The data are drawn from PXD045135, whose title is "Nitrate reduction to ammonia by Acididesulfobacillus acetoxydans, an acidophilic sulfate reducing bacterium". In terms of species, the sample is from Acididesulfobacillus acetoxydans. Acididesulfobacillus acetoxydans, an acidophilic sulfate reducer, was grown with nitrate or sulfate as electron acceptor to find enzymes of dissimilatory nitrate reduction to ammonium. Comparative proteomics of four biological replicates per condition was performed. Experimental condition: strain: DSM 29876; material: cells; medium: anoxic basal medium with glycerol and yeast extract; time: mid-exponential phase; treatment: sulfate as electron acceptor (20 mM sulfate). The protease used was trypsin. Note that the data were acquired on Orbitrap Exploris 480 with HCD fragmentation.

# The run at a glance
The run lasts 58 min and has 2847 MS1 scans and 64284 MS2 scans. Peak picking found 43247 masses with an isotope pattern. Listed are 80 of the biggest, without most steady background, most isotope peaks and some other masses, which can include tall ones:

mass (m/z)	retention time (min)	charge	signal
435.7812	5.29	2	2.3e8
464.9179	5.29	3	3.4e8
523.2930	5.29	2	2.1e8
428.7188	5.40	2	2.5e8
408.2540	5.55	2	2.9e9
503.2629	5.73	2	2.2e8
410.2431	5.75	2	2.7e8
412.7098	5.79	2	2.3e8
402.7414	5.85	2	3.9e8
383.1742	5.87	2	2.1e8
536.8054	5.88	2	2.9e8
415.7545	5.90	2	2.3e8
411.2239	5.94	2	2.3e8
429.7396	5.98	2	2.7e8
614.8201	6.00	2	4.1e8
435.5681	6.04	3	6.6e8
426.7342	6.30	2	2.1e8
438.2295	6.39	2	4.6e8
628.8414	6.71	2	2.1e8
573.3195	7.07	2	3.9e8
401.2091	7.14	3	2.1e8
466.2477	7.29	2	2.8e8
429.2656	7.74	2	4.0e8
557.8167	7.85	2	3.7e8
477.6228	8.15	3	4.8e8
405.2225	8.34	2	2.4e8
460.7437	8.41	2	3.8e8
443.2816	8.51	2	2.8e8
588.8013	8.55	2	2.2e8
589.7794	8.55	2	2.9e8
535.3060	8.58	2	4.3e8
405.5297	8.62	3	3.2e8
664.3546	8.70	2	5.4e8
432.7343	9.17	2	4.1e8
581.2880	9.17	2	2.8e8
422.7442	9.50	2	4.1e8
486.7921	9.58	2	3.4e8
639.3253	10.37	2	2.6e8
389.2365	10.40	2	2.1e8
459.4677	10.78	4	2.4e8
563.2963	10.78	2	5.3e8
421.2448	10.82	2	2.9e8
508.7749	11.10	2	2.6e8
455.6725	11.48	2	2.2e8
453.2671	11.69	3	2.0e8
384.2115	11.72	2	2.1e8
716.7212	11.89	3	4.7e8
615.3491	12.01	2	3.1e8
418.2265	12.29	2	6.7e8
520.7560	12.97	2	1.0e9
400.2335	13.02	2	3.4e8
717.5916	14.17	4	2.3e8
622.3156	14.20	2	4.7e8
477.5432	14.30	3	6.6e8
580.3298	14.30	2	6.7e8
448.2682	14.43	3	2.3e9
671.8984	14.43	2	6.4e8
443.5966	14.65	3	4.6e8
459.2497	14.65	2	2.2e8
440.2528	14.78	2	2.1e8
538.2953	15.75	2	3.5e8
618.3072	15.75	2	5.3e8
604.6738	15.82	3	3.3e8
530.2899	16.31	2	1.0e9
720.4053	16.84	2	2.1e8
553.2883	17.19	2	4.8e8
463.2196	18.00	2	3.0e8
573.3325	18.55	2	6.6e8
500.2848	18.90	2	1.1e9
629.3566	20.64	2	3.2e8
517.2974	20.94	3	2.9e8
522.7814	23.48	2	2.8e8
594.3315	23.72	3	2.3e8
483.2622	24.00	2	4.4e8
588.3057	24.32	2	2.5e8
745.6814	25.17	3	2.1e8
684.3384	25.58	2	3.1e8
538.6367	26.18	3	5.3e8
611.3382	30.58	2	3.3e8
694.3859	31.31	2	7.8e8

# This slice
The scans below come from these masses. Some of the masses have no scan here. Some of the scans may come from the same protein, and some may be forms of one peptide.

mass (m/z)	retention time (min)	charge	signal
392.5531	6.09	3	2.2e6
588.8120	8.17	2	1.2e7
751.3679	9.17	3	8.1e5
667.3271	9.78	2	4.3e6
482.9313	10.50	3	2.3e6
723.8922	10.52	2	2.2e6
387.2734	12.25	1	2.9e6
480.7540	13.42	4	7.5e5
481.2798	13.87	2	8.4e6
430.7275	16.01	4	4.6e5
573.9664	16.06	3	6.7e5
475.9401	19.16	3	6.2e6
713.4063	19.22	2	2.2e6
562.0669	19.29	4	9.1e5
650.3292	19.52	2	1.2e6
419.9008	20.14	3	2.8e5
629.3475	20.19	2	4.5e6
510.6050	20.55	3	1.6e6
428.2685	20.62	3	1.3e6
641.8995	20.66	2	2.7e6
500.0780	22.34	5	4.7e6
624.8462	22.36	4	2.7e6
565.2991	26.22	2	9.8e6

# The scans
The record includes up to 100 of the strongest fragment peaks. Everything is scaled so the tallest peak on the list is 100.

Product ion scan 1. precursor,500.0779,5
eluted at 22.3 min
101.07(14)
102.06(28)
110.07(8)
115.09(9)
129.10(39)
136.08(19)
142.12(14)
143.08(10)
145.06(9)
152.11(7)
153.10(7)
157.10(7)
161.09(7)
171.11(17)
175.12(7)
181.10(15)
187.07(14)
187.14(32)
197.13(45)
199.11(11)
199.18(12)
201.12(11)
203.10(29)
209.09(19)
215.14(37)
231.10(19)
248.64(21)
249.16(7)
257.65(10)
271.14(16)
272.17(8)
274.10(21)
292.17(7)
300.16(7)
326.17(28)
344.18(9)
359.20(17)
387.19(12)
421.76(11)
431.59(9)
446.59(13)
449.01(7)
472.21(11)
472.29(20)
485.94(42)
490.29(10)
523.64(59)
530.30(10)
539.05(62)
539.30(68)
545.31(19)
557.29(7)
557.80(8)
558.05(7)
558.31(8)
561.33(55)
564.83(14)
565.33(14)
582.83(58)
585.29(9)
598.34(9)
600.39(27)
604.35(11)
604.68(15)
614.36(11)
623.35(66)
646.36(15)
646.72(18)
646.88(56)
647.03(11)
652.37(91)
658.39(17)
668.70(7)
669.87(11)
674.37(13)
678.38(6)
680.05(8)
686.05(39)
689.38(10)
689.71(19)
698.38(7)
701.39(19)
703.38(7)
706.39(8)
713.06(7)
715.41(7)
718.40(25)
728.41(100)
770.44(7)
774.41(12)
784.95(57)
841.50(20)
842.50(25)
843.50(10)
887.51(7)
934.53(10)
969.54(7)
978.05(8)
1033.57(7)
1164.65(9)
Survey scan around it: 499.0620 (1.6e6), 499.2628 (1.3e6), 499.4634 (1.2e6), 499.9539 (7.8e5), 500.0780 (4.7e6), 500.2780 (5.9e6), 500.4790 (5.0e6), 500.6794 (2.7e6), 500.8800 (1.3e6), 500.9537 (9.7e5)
Proposed peptide: LTEPTSGEIIYKGQHLEKLSPR
Estimated probability: 99%
Fragment matches: 101.07 -> imm. Q | 102.06 -> imm. E | 110.07 -> imm. H | 136.08 -> imm. Y | 145.06 -> SG internal | 171.11 -> PT-CO internal | 175.12 -> y1 | 181.10 -> PT-H2O internal | 187.07 -> GE internal | 187.14 -> a2 | 197.13 -> b2-H2O | 199.11 -> PT internal | 201.12 -> LS internal | 203.10 -> TE-CO internal | 215.14 -> b2 | 231.10 -> TE internal | 272.17 -> y2 | 274.10 -> SGE internal | 292.17 -> YK internal | 300.16 -> GEI internal | 326.17 -> b3-H2O | 344.18 -> b3 | 359.20 -> y3 | 387.19 -> SGEI internal | 421.76 -> y7++ | 431.59 -> y11+++ | 472.21 -> PTSGE internal | 472.29 -> y4 | 485.94 -> y12+++ | 490.29 -> y8++ | 523.64 -> y13+++ | 561.33 -> y14+++ | 582.83 -> y10++ | 585.29 -> PTSGEI internal | 600.39 -> y5 | 604.35 -> y15+++ | 604.68 -> y15+++ 13C | 623.35 -> y16+++ | 646.88 -> y11++ | 652.37 -> y17+++ | 686.05 -> y18+++ | 718.40 -> y19+++ | 728.41 -> y12++ | 784.95 -> y13++ | 841.50 -> y14++ | 934.53 -> y16++ | 978.05 -> y17++ | 1164.65 -> y10

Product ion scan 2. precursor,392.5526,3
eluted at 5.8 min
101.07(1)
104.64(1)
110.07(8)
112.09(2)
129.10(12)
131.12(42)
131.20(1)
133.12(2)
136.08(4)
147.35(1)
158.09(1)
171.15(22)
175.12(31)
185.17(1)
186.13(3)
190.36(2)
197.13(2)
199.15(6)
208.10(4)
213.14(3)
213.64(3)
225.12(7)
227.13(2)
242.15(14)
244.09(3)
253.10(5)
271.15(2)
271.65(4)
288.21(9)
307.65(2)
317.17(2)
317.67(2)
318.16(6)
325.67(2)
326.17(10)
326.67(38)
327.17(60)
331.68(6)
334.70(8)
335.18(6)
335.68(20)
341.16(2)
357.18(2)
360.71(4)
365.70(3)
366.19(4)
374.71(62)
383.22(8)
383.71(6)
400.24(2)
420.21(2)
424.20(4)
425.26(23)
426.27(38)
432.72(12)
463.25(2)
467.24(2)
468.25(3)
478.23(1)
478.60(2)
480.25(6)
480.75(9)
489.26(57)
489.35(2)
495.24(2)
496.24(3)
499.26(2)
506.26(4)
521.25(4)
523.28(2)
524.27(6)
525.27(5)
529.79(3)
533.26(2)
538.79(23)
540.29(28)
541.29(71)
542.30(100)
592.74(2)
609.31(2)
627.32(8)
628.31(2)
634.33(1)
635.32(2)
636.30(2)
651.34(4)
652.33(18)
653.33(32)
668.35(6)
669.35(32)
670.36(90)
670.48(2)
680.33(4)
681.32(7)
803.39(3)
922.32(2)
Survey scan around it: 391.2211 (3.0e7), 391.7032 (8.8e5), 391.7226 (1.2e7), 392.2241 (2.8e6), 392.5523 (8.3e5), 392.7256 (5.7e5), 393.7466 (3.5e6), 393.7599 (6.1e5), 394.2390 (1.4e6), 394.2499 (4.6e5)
Proposed peptide: VVISDRHGHR
Estimated probability: 98%
Fragment matches: 110.07 -> imm. H | 112.09 -> imm. R-NH3 | 158.09 -> y1-NH3 | 171.15 -> a2 | 175.12 -> y1 | 199.15 -> b2 | 331.68 -> y5++ | 424.20 -> y7-NH3++ | 432.72 -> y7++ | 480.25 -> y8-H2O++ | 480.75 -> y8-NH3++ | 489.26 -> y8++ | 506.26 -> y4 | 529.79 -> y9-H2O++ | 538.79 -> y9++

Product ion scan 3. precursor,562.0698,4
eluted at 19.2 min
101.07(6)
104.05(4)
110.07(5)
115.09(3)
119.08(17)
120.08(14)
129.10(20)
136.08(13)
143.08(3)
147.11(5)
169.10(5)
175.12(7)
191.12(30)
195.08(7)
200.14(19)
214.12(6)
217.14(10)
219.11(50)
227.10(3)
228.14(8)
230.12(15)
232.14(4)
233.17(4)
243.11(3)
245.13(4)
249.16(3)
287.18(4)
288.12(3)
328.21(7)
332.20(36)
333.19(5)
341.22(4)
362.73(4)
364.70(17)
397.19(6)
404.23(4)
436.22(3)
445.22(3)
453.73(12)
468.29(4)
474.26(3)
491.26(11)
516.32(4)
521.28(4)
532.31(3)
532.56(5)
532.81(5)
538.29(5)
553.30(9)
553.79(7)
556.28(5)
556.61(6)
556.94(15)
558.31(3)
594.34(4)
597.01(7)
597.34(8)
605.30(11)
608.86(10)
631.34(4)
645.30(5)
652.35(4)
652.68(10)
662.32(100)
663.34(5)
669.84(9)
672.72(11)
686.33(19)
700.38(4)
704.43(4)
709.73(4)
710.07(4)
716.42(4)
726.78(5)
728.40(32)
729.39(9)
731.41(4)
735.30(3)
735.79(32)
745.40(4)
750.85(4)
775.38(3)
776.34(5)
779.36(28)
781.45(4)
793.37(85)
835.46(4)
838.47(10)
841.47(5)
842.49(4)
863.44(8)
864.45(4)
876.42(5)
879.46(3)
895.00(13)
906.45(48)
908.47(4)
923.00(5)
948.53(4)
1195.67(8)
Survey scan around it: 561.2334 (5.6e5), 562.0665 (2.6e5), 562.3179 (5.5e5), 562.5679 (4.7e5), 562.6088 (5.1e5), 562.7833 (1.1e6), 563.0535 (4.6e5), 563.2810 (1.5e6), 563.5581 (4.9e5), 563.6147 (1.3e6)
Proposed peptide: TQNIINTHKPEKLPDEVLR
Estimated probability: 90%
Fragment matches: 101.07 -> imm. Q | 110.07 -> imm. H | 175.12 -> y1 | 230.12 -> b2 | 364.70 -> y6++ | 516.32 -> y4 | 553.30 -> b5-NH3 | 597.01 -> y15+++ | 597.34 -> y15+++ 13C | 631.34 -> y5 | 672.72 -> y17+++ | 728.40 -> y6 | 781.45 -> y13++ | 838.47 -> y14++ | 841.47 -> y7 | 895.00 -> y15++ | 1195.67 -> y10

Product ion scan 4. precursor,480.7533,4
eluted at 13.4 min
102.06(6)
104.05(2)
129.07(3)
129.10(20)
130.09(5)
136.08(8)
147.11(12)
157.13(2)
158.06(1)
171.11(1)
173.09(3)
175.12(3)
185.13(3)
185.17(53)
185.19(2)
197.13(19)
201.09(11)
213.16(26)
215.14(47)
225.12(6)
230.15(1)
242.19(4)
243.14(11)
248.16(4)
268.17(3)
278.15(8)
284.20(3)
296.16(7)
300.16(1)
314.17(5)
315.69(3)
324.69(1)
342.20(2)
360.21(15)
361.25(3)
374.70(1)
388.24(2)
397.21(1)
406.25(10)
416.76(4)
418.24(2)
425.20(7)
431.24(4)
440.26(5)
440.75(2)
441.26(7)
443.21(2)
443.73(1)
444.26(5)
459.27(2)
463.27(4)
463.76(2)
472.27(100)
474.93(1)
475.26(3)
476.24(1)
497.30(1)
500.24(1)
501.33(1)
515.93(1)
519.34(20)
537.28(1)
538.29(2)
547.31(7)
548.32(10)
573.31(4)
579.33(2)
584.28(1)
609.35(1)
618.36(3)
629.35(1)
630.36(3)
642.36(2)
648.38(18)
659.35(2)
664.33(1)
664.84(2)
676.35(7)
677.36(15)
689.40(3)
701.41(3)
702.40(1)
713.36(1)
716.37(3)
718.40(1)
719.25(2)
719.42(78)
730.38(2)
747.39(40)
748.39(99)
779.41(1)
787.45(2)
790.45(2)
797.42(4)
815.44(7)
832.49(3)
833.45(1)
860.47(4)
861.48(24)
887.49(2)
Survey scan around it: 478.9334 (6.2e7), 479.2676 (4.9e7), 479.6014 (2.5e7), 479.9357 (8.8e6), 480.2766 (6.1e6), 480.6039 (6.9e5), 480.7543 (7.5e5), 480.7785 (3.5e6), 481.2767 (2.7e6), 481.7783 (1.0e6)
Proposed peptide: LYVKDDGQNPTASLKDR
Estimated probability: 90%
Fragment matches: 136.08 -> imm. Y | 175.12 -> y1 | 418.24 -> y3 | 444.26 -> y8++ | 476.24 -> prec-H2O++++ | 618.36 -> y5 | 689.40 -> y6 | 716.37 -> b6-H2O | 790.45 -> y7 | 887.49 -> y8
Further peaks fit a co-eluting peptide: VLAEGELTK (2+, m/z 480.28): 147.11 -> y1 | 213.16 -> b2 | 248.16 -> y2 | 284.20 -> b3 | 361.25 -> y3 | 547.31 -> y5 | 676.35 -> y6 | 747.39 -> y7

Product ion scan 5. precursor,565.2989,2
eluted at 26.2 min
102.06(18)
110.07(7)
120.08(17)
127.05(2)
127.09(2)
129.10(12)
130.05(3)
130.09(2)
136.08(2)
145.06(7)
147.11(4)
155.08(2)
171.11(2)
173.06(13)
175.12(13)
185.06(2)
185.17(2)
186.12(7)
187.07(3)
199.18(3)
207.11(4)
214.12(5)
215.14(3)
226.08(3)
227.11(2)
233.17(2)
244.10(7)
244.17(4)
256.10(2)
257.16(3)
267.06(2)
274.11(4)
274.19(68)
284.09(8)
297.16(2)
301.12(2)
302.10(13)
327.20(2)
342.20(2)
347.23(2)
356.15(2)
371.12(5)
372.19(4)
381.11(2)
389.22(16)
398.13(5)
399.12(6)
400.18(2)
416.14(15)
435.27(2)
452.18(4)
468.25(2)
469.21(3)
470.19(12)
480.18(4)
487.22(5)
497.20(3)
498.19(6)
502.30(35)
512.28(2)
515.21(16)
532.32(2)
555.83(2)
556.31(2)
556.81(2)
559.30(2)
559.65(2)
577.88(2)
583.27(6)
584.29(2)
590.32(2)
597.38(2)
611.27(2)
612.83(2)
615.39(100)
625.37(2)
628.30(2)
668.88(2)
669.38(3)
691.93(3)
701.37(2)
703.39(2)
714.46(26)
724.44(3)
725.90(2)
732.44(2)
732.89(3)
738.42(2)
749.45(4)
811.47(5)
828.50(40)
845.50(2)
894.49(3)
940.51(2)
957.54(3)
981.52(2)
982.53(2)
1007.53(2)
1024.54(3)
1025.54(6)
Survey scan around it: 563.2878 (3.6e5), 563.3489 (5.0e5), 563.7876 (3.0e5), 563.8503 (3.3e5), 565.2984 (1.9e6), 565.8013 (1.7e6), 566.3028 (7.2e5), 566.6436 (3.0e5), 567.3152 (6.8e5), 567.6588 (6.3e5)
Proposed peptide: DGENVLLDVR
Estimated probability: 99%
Fragment matches: 102.06 -> imm. E | 145.06 -> a2 | 173.06 -> b2 | 175.12 -> y1 | 186.12 -> NV-CO internal | 187.07 -> GE internal | 214.12 -> NV internal | 226.08 -> EN-H2O internal | 244.10 -> EN internal | 257.16 -> y2-NH3 | 274.11 -> a3 | 274.19 -> y2 | 284.09 -> b3-H2O | 301.12 -> GEN internal | 302.10 -> b3 | 327.20 -> NVL internal | 342.20 -> LLD internal | 372.19 -> y3-NH3 | 389.22 -> y3 | 398.13 -> b4-H2O | 399.12 -> b4-NH3 | 400.18 -> GENV internal | 416.14 -> b4 | 487.22 -> a5 | 497.20 -> b5-H2O | 498.19 -> b5-NH3 | 502.30 -> y4 | 515.21 -> b5 | 611.27 -> b6-NH3 | 615.39 -> y5 | 628.30 -> b6 | 714.46 -> y6 | 811.47 -> y7-NH3 | 828.50 -> y7 | 940.51 -> y8-NH3 | 957.54 -> y8

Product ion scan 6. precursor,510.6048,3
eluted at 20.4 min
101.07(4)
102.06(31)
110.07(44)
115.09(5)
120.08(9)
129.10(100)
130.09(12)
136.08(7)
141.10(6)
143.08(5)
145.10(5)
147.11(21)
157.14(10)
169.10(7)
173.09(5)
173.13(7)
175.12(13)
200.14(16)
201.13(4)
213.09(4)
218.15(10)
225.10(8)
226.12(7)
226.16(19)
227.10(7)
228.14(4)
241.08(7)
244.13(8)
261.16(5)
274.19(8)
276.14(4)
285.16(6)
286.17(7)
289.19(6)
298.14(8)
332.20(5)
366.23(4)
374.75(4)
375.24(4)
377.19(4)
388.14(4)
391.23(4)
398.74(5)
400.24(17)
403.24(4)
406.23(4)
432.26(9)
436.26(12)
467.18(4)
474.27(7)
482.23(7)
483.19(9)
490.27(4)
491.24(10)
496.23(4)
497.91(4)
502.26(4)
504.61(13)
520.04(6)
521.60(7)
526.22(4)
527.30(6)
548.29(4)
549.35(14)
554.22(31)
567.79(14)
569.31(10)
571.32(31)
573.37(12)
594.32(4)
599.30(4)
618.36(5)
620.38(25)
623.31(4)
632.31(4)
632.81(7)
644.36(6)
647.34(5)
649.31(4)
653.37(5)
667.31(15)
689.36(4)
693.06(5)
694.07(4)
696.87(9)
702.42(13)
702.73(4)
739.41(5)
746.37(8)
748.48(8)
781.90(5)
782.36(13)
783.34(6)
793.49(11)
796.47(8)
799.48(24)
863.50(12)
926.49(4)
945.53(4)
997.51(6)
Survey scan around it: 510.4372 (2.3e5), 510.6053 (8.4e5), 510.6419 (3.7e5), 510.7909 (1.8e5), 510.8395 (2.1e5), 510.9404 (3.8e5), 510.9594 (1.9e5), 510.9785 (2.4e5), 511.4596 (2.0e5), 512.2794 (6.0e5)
Proposed peptide: HSEEAIDKAIFAAK
Estimated probability: 99%
Fragment matches: 102.06 -> imm. E | 110.07 -> imm. H | 120.08 -> imm. F | 129.10 -> y1-H2O | 130.09 -> y1-NH3 | 145.10 -> y3++ | 147.11 -> y1 | 200.14 -> y2-H2O | 201.13 -> y2-NH3 | 218.15 -> y2 | 225.10 -> b2 | 289.19 -> y3 | 332.20 -> AIF internal | 366.23 -> y7-NH3++ | 403.24 -> AIFA internal | 432.26 -> y8++ | 436.26 -> y4 | 482.23 -> b9-H2O++ | 483.19 -> b4 | 491.24 -> b9++ | 504.61 -> prec-H2O+++ | 549.35 -> y5 | 554.22 -> b5 | 620.38 -> y6 | 644.36 -> y12-H2O++ | 653.37 -> y12++ | 667.31 -> b6 | 696.87 -> y13++ | 748.48 -> y7 | 863.50 -> y8

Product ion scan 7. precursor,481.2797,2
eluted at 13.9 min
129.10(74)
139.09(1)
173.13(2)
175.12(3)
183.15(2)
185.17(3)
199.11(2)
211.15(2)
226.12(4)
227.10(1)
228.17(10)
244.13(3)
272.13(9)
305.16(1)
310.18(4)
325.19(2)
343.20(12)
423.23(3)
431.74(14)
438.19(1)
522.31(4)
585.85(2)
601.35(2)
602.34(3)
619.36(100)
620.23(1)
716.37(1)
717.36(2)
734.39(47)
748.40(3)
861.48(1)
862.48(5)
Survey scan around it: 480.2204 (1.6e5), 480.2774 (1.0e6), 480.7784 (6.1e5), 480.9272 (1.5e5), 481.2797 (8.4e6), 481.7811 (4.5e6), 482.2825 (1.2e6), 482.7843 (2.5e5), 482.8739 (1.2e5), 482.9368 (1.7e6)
Proposed peptide: VKDPSIFR
Estimated probability: 99%
Fragment matches: 175.12 -> y1 | 211.15 -> b2-NH3 | 228.17 -> b2 | 244.13 -> KD internal | 305.16 -> y2-NH3 | 310.18 -> y5++ | 325.19 -> b3-H2O | 343.20 -> b3 | 423.23 -> y7-NH3++ | 431.74 -> y7++ | 522.31 -> y4 | 601.35 -> y5-H2O | 602.34 -> y5-NH3 | 619.36 -> y5 | 716.37 -> y6-H2O | 717.36 -> y6-NH3 | 734.39 -> y6 | 862.48 -> y7

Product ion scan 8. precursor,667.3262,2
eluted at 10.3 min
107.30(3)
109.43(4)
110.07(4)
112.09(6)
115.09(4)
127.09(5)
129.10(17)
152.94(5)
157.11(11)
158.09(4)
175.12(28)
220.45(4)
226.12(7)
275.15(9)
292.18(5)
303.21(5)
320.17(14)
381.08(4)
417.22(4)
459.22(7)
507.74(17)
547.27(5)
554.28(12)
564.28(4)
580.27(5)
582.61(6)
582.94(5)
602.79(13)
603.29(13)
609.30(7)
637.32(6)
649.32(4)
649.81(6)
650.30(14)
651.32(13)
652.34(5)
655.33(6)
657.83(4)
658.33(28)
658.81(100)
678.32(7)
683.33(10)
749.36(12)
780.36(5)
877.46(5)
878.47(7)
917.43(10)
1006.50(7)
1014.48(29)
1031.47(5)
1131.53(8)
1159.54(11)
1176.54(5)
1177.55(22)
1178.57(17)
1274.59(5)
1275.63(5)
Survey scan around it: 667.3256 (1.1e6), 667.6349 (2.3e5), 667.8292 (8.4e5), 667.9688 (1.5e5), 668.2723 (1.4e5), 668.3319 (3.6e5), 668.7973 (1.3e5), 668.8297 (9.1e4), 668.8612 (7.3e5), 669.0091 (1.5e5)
Proposed peptide: RYPHEFSGGQR
Estimated probability: 99%
Fragment matches: 110.07 -> imm. H | 112.09 -> imm. R-NH3 | 157.11 -> y1-H2O | 158.09 -> y1-NH3 | 175.12 -> y1 | 292.18 -> a2 | 320.17 -> b2 | 417.22 -> b3 | 459.22 -> b7++ | 507.74 -> y9++ | 554.28 -> b4 | 580.27 -> b10++ | 651.32 -> y6 | 655.33 -> a5 | 658.33 -> prec-H2O++ | 658.81 -> prec-NH3++ | 683.33 -> b5 | 780.36 -> y7 | 917.43 -> b7 | 1014.48 -> y9 | 1031.47 -> b9 | 1131.53 -> a10 | 1159.54 -> b10 | 1177.55 -> y10

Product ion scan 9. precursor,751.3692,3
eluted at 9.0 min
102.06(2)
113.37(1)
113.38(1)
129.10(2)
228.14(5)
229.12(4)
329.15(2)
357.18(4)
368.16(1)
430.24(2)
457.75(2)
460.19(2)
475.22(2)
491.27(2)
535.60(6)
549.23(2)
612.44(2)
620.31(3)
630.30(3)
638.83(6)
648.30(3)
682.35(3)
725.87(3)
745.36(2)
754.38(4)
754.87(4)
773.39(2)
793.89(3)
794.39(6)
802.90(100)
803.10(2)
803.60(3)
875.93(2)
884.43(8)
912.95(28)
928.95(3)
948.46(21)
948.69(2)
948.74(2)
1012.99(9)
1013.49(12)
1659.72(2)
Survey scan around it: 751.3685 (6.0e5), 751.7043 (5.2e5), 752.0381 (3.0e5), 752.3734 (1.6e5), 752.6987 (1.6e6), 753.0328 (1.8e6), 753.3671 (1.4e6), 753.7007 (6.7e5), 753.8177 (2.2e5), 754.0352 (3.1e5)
Proposed peptide: GAVEAGYPGSSPAGHPGSSRPGTR
Estimated probability: 90%
Fragment matches: 102.06 -> imm. E | 228.14 -> b3 | 229.12 -> VE internal | 329.15 -> PGSS internal | 357.18 -> b4 | 430.24 -> y4 | 457.75 -> y9++ | 620.31 -> a7 | 630.30 -> b7-H2O | 638.83 -> y13++ | 648.30 -> b7 | 682.35 -> y14++ | 725.87 -> y15++ | 745.36 -> b8 | 754.38 -> y16++ | 754.87 -> y16++ 13C | 793.89 -> y17-H2O++ | 794.39 -> y17-NH3++ | 802.90 -> y17++ | 875.93 -> y18-NH3++ | 884.43 -> y18++ | 912.95 -> y19++ | 948.46 -> y20++ | 1012.99 -> y21++ | 1013.49 -> y21++ 13C

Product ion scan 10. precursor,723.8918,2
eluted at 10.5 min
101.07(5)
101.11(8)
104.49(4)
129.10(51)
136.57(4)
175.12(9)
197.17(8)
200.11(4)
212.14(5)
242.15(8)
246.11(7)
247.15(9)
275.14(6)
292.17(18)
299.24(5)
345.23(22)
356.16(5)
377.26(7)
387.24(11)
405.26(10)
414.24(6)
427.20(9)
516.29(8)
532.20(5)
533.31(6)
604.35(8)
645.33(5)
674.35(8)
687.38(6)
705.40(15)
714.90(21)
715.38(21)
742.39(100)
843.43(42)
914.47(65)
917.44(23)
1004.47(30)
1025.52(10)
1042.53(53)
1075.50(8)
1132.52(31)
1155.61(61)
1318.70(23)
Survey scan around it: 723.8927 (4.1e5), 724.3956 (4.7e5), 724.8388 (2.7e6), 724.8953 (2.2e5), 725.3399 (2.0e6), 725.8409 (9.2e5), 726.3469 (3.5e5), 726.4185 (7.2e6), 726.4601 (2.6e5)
Proposed peptide: KYLQATPQGDVAR
Estimated probability: 99%
Fragment matches: 101.07 -> imm. Q | 101.11 -> a1 | 175.12 -> y1 | 200.11 -> QA internal | 242.15 -> LQ internal | 275.14 -> b2-NH3 | 292.17 -> b2 | 345.23 -> y3 | 377.26 -> a3 | 387.24 -> b3-H2O | 405.26 -> b3 | 414.24 -> LQAT internal | 516.29 -> b4-NH3 | 533.31 -> b4 | 604.35 -> b5 | 705.40 -> b6 | 715.38 -> prec-NH3++ | 742.39 -> y7 | 843.43 -> y8 | 914.47 -> y9 | 1025.52 -> y10-NH3 | 1042.53 -> y10 | 1155.61 -> y11
Further peaks fit a co-eluting peptide: SGTAGASGGEAEIEGR (2+, m/z 724.84): 246.11 -> b3 | 674.35 -> y6 | 917.44 -> y9 | 1004.47 -> y10 | 1075.50 -> y11 | 1132.52 -> y12

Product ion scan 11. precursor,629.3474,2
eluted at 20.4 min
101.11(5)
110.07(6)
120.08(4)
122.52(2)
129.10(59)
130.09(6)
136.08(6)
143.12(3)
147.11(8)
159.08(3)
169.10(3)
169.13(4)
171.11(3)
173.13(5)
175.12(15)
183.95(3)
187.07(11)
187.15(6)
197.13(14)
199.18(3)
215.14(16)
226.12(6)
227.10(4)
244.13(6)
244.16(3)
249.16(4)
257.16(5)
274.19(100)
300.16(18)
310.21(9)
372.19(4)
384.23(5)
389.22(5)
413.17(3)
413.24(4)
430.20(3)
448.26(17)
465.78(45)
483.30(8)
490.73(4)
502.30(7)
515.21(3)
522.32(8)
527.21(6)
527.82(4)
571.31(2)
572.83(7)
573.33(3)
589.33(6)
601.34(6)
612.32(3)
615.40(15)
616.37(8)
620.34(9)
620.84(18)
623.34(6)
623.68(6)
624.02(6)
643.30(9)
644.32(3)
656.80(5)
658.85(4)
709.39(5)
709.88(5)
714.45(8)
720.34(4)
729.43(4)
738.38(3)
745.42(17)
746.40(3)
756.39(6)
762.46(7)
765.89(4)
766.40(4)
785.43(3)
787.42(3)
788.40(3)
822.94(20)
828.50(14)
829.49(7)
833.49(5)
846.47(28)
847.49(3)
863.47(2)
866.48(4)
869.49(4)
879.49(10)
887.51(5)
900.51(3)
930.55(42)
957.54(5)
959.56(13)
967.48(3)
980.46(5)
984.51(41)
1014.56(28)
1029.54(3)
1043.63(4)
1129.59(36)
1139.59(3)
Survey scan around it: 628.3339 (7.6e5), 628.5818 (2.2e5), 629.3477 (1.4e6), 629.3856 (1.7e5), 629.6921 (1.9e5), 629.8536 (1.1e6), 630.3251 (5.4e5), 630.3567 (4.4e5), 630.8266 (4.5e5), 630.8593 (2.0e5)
Relative to scan 5, the neutral mass is about 128.10 Da heavier. Shared peaks include that scan's y1, y2, y3, y4, y6, y7 and y8. Shifted by that mass: that scan's b5 to 643.30 (b6 here), b6 to 756.39 (b7 here).
Proposed peptide: KDGENVLLDVR
Estimated probability: 99%
Fragment matches: 101.11 -> a1 | 175.12 -> y1 | 226.12 -> b2-H2O | 227.10 -> b2-NH3 | 244.13 -> b2 | 257.16 -> y2-NH3 | 274.19 -> y2 | 372.19 -> y3-NH3 | 389.22 -> y3 | 413.17 -> b4-NH3 | 502.30 -> y4 | 527.21 -> b5-NH3 | 620.34 -> prec-H2O++ | 620.84 -> prec-NH3++ | 643.30 -> b6 | 714.45 -> y6 | 738.38 -> b7-H2O | 756.39 -> b7 | 828.50 -> y7 | 957.54 -> y8 | 967.48 -> b9-NH3 | 984.51 -> b9 | 1014.56 -> y9 | 1129.59 -> y10

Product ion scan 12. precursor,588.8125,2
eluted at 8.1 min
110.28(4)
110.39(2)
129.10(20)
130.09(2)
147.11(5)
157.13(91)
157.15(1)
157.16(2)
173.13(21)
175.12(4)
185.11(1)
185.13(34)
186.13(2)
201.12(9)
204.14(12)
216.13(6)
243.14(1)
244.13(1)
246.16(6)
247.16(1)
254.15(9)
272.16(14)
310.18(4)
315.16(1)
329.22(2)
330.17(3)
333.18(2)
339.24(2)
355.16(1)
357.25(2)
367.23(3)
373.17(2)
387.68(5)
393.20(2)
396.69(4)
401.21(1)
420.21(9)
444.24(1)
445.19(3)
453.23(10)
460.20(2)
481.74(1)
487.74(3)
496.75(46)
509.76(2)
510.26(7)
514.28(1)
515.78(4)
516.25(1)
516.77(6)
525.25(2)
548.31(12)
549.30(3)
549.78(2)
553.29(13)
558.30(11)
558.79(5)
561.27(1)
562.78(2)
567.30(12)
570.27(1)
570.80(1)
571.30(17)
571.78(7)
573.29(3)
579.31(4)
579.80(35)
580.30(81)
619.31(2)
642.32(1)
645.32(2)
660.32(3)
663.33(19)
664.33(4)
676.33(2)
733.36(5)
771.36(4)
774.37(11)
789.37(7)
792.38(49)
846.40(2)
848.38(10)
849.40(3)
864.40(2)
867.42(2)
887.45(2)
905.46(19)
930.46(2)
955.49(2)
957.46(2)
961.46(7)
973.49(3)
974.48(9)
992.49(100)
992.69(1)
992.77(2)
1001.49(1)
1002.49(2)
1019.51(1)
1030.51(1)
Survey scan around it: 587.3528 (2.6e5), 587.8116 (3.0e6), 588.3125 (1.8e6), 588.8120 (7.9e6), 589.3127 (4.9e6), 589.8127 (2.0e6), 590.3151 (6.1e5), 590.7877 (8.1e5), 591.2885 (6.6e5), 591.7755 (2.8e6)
Proposed peptide: AISIEDKSEGK
Estimated probability: 99%
Fragment matches: 129.10 -> y1-H2O | 130.09 -> y1-NH3 | 147.11 -> y1 | 157.13 -> a2 | 173.13 -> IS-CO internal | 185.13 -> b2 | 186.13 -> y2-H2O | 201.12 -> IS internal | 204.14 -> y2 | 243.14 -> IE internal | 244.13 -> DK internal | 254.15 -> b3-H2O | 272.16 -> b3 | 315.16 -> y3-H2O | 330.17 -> SIE internal | 333.18 -> y3 | 367.23 -> b4-H2O | 387.68 -> y7-H2O++ | 396.69 -> y7++ | 420.21 -> y4 | 445.19 -> SIED internal | 453.23 -> y8++ | 460.20 -> EDKS internal | 487.74 -> y9-H2O++ | 496.75 -> y9++ | 548.31 -> y5 | 553.29 -> y10++ | 579.80 -> prec-H2O++ | 580.30 -> prec-NH3++ | 645.32 -> y6-H2O | 663.33 -> y6 | 774.37 -> y7-H2O | 792.38 -> y7 | 887.45 -> y8-H2O | 905.46 -> y8 | 973.49 -> b9 | 974.48 -> y9-H2O | 992.49 -> y9 | 1030.51 -> b10
Further peaks fit a co-eluting peptide: SKIDGGPPDYK (2+, m/z 588.80): 216.13 -> b2 | 310.18 -> y2 | 329.22 -> b3 | 444.24 -> b4 | 619.31 -> y5 | 676.33 -> y6 | 733.36 -> y7 | 848.38 -> y8 | 867.42 -> b9 | 961.46 -> y9

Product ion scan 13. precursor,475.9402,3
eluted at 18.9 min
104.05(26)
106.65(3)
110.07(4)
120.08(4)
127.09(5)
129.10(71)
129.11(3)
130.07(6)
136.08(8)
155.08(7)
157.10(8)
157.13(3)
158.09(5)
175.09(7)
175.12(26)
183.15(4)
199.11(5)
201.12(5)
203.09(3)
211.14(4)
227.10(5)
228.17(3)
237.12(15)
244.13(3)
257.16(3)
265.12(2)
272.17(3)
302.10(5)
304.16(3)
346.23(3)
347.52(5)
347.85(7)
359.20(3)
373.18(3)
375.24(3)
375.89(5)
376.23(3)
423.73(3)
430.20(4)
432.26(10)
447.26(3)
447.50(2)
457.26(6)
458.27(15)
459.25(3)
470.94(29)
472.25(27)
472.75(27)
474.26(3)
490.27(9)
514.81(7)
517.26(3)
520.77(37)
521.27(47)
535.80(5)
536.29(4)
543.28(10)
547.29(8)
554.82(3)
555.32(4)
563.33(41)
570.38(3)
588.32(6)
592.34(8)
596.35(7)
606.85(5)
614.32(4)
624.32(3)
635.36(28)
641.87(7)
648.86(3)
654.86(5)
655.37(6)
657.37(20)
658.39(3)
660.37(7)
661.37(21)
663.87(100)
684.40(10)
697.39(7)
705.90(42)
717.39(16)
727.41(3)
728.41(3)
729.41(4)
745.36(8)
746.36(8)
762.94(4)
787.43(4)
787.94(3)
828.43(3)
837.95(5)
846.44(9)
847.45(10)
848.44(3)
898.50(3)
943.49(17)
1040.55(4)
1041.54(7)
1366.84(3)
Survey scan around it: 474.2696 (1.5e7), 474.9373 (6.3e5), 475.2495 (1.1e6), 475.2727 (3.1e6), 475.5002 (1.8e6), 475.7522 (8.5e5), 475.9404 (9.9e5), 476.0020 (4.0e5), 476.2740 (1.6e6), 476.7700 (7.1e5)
Proposed peptide: VGGSPLYRPPGLGR
Estimated probability: 99%
Fragment matches: 129.10 -> a2 | 129.11 -> imm. R | 136.08 -> imm. Y | 157.10 -> b2 | 158.09 -> y1-NH3 | 175.12 -> y1 | 458.27 -> y8++ | 514.81 -> y9++ | 554.82 -> y10-NH3++ | 555.32 -> y10-NH3++ 13C | 563.33 -> y10++ | 596.35 -> y6 | 606.85 -> y11++ | 635.36 -> y12++ | 654.86 -> y13-H2O++ | 655.37 -> y13-H2O++ 13C | 663.87 -> y13++ | 898.50 -> y8-NH3
Further peaks fit a co-eluting peptide: MALKDADLPPEGLDKER (4+, m/z 475.25): 203.09 -> b2 | 304.16 -> y2 | 432.26 -> y3 | 547.29 -> y4 | 660.37 -> y5 | 717.39 -> y6 | 745.36 -> b7 | 846.44 -> y7 | 943.49 -> y8 | 1040.55 -> y9

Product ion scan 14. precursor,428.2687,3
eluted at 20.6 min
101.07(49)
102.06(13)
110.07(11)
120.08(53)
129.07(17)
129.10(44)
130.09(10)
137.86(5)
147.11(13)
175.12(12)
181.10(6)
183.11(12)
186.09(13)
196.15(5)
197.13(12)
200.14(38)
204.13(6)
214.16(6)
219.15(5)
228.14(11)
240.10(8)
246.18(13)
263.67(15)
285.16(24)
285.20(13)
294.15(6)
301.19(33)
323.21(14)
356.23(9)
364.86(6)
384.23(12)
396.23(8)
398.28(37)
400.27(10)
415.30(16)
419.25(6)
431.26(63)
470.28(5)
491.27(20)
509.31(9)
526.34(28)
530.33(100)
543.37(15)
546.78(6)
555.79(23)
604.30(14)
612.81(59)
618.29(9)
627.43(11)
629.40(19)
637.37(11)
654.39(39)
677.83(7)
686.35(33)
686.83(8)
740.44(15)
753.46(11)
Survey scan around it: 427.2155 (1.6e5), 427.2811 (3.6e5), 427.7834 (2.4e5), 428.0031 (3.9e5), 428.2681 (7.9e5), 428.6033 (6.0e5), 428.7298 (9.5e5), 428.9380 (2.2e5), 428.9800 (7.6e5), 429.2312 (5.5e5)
Proposed peptide: KGVLQQVVGQVK
Estimated probability: 99%
Fragment matches: 101.07 -> imm. Q | 129.10 -> y1-H2O | 130.09 -> y1-NH3 | 147.11 -> y1 | 246.18 -> y2 | 263.67 -> b5++ | 285.16 -> VGQ internal | 285.20 -> b3 | 356.23 -> y3-H2O | 384.23 -> QVVG internal | 398.28 -> b4 | 431.26 -> y4 | 509.31 -> b5-NH3 | 526.34 -> b5 | 530.33 -> y5 | 629.40 -> y6 | 637.37 -> b6-NH3 | 654.39 -> b6 | 740.44 -> y7-NH3 | 753.46 -> b7

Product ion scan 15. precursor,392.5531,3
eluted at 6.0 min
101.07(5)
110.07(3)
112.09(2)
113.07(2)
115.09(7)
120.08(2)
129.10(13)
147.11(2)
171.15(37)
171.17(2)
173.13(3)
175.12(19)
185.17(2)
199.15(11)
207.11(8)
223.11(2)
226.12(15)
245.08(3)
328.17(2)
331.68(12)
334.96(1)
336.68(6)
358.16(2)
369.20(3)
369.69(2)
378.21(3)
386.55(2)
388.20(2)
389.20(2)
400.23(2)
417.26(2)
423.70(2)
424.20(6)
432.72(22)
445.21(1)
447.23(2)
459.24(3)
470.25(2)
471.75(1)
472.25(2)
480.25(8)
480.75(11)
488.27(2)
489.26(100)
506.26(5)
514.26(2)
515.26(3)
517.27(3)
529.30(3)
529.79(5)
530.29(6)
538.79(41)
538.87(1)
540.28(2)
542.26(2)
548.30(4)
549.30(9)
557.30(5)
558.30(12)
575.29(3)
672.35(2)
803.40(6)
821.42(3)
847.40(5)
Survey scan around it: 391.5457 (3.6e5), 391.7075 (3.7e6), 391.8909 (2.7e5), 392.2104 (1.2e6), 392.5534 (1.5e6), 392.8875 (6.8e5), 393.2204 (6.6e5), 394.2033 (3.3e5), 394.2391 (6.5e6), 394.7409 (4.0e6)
The same precursor as scan 2 and at about the same time. Shared peaks include scan 2's b2, y1, y4, y5++, y7++, y8++ and y9++.
Proposed peptide: VVISDRHGHR
Estimated probability: 99%
Fragment matches: 110.07 -> imm. H | 112.09 -> imm. R-NH3 | 171.15 -> a2 | 175.12 -> y1 | 199.15 -> b2 | 331.68 -> y5++ | 369.20 -> y3 | 386.55 -> prec-H2O+++ | 389.20 -> y6++ | 424.20 -> y7-NH3++ | 432.72 -> y7++ | 480.25 -> y8-H2O++ | 480.75 -> y8-NH3++ | 489.26 -> y8++ | 506.26 -> y4 | 529.79 -> y9-H2O++ | 538.79 -> y9++ | 847.40 -> y7-NH3

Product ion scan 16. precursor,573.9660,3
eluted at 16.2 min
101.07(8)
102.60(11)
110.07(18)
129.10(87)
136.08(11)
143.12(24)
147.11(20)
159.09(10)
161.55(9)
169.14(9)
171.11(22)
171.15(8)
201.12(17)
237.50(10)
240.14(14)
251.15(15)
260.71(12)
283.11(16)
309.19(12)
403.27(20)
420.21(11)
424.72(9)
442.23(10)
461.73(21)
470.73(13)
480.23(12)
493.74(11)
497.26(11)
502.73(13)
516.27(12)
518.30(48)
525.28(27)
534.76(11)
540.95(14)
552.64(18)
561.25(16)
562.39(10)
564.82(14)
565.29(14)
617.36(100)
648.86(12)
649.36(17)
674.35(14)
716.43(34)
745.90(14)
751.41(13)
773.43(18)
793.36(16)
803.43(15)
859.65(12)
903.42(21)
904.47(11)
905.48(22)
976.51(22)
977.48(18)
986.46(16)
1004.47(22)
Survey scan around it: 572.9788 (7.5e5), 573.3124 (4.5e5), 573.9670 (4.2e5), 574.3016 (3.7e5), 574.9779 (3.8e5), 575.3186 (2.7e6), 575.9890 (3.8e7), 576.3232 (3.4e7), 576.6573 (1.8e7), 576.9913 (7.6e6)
Proposed peptide: M(+15.99)YLHLGGDTVVDQKK
Estimated probability: 90%
Fragment matches: 101.07 -> imm. Q | 110.07 -> imm. H | 129.10 -> y1-H2O | 136.08 -> imm. Y | 147.11 -> y1 | 283.11 -> a2 | 309.19 -> y5++ | 403.27 -> y3 | 442.23 -> VVDQ internal | 497.26 -> b4-CH4SO | 502.73 -> b9++ | 518.30 -> y4 | 552.64 -> prec-CH4SO+++ | 561.25 -> b4 | 617.36 -> y5 | 648.86 -> y12++ | 716.43 -> y6 | 903.42 -> b8 | 1004.47 -> b9

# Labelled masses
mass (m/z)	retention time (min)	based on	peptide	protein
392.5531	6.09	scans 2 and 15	VVISDRHGHR	Trimethylamine methyltransferase MttB (A0A8S0VWA2)
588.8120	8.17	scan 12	AISIEDKSEGK	ABC transporter (A0A8S0WGT0)
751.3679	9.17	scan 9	GAVEAGYPGSSPAGHPGSSRPGTR	Septum formation initiator (A0A8S0Y4E2)
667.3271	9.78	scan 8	RYPHEFSGGQR	ABC transporter (A0A8S0WGT0)
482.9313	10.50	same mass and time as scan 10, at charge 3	KYLQATPQGDVAR	Bacterial extracellular solute-binding protein (A0A8S0WDU3)
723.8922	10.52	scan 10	KYLQATPQGDVAR	Bacterial extracellular solute-binding protein (A0A8S0WDU3)
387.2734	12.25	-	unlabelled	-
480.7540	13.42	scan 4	LYVKDDGQNPTASLKDR	Threonine synthase (A0A8S0WHY0)
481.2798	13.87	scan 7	VKDPSIFR	Threonine synthase (A0A8S0WHY0)
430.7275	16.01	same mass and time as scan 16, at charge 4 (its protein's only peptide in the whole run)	M(+15.99)YLHLGGDTVVDQKK	DUF370 domain-containing protein (A0A8S0Y1Q9) (rests on one peptide)
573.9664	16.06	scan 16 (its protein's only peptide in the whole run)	M(+15.99)YLHLGGDTVVDQKK	DUF370 domain-containing protein (A0A8S0Y1Q9) (rests on one peptide)
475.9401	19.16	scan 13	VGGSPLYRPPGLGR	Threonine synthase (A0A8S0WHY0)
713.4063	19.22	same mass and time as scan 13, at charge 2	VGGSPLYRPPGLGR	Threonine synthase (A0A8S0WHY0)
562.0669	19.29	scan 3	TQNIINTHKPEKLPDEVLR	Trimethylamine methyltransferase MttB (A0A8S0VWA2)
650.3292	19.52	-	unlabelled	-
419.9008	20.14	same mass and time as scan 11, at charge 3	KDGENVLLDVR	ABC transporter (A0A8S0WGT0)
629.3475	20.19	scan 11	KDGENVLLDVR	ABC transporter (A0A8S0WGT0)
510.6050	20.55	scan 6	HSEEAIDKAIFAAK	Trimethylamine methyltransferase MttB (A0A8S0VWA2)
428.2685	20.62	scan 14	KGVLQQVVGQVK	ABC transporter (A0A8S0WGT0)
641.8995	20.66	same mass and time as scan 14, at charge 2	KGVLQQVVGQVK	ABC transporter (A0A8S0WGT0)
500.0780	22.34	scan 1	LTEPTSGEIIYKGQHLEKLSPR	ABC transporter (A0A8S0WGT0)
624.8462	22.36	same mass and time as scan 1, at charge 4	LTEPTSGEIIYKGQHLEKLSPR	ABC transporter (A0A8S0WGT0)
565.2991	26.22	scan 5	DGENVLLDVR	ABC transporter (A0A8S0WGT0)

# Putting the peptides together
- Scans 1, 5, 8, 11, 12 and 14: 6 peptides of ABC transporter (DEACI_2835, A0A8S0WGT0). These scans cover residues 2-12, 15-25, 35-46, 81-102 and 167-177 of its 339 residues.
- Scans 2, 3, 6 and 15: 3 peptides of Trimethylamine methyltransferase MttB (DEACI_1266, A0A8S0VWA2). These scans cover residues 84-93, 220-233 and 455-473 of its 493 residues.
- Scans 4, 7 and 13: 3 peptides of Threonine synthase (DEACI_0294, A0A8S0WHY0). These scans cover residues 56-63, 81-94 and 101-117 of its 415 residues.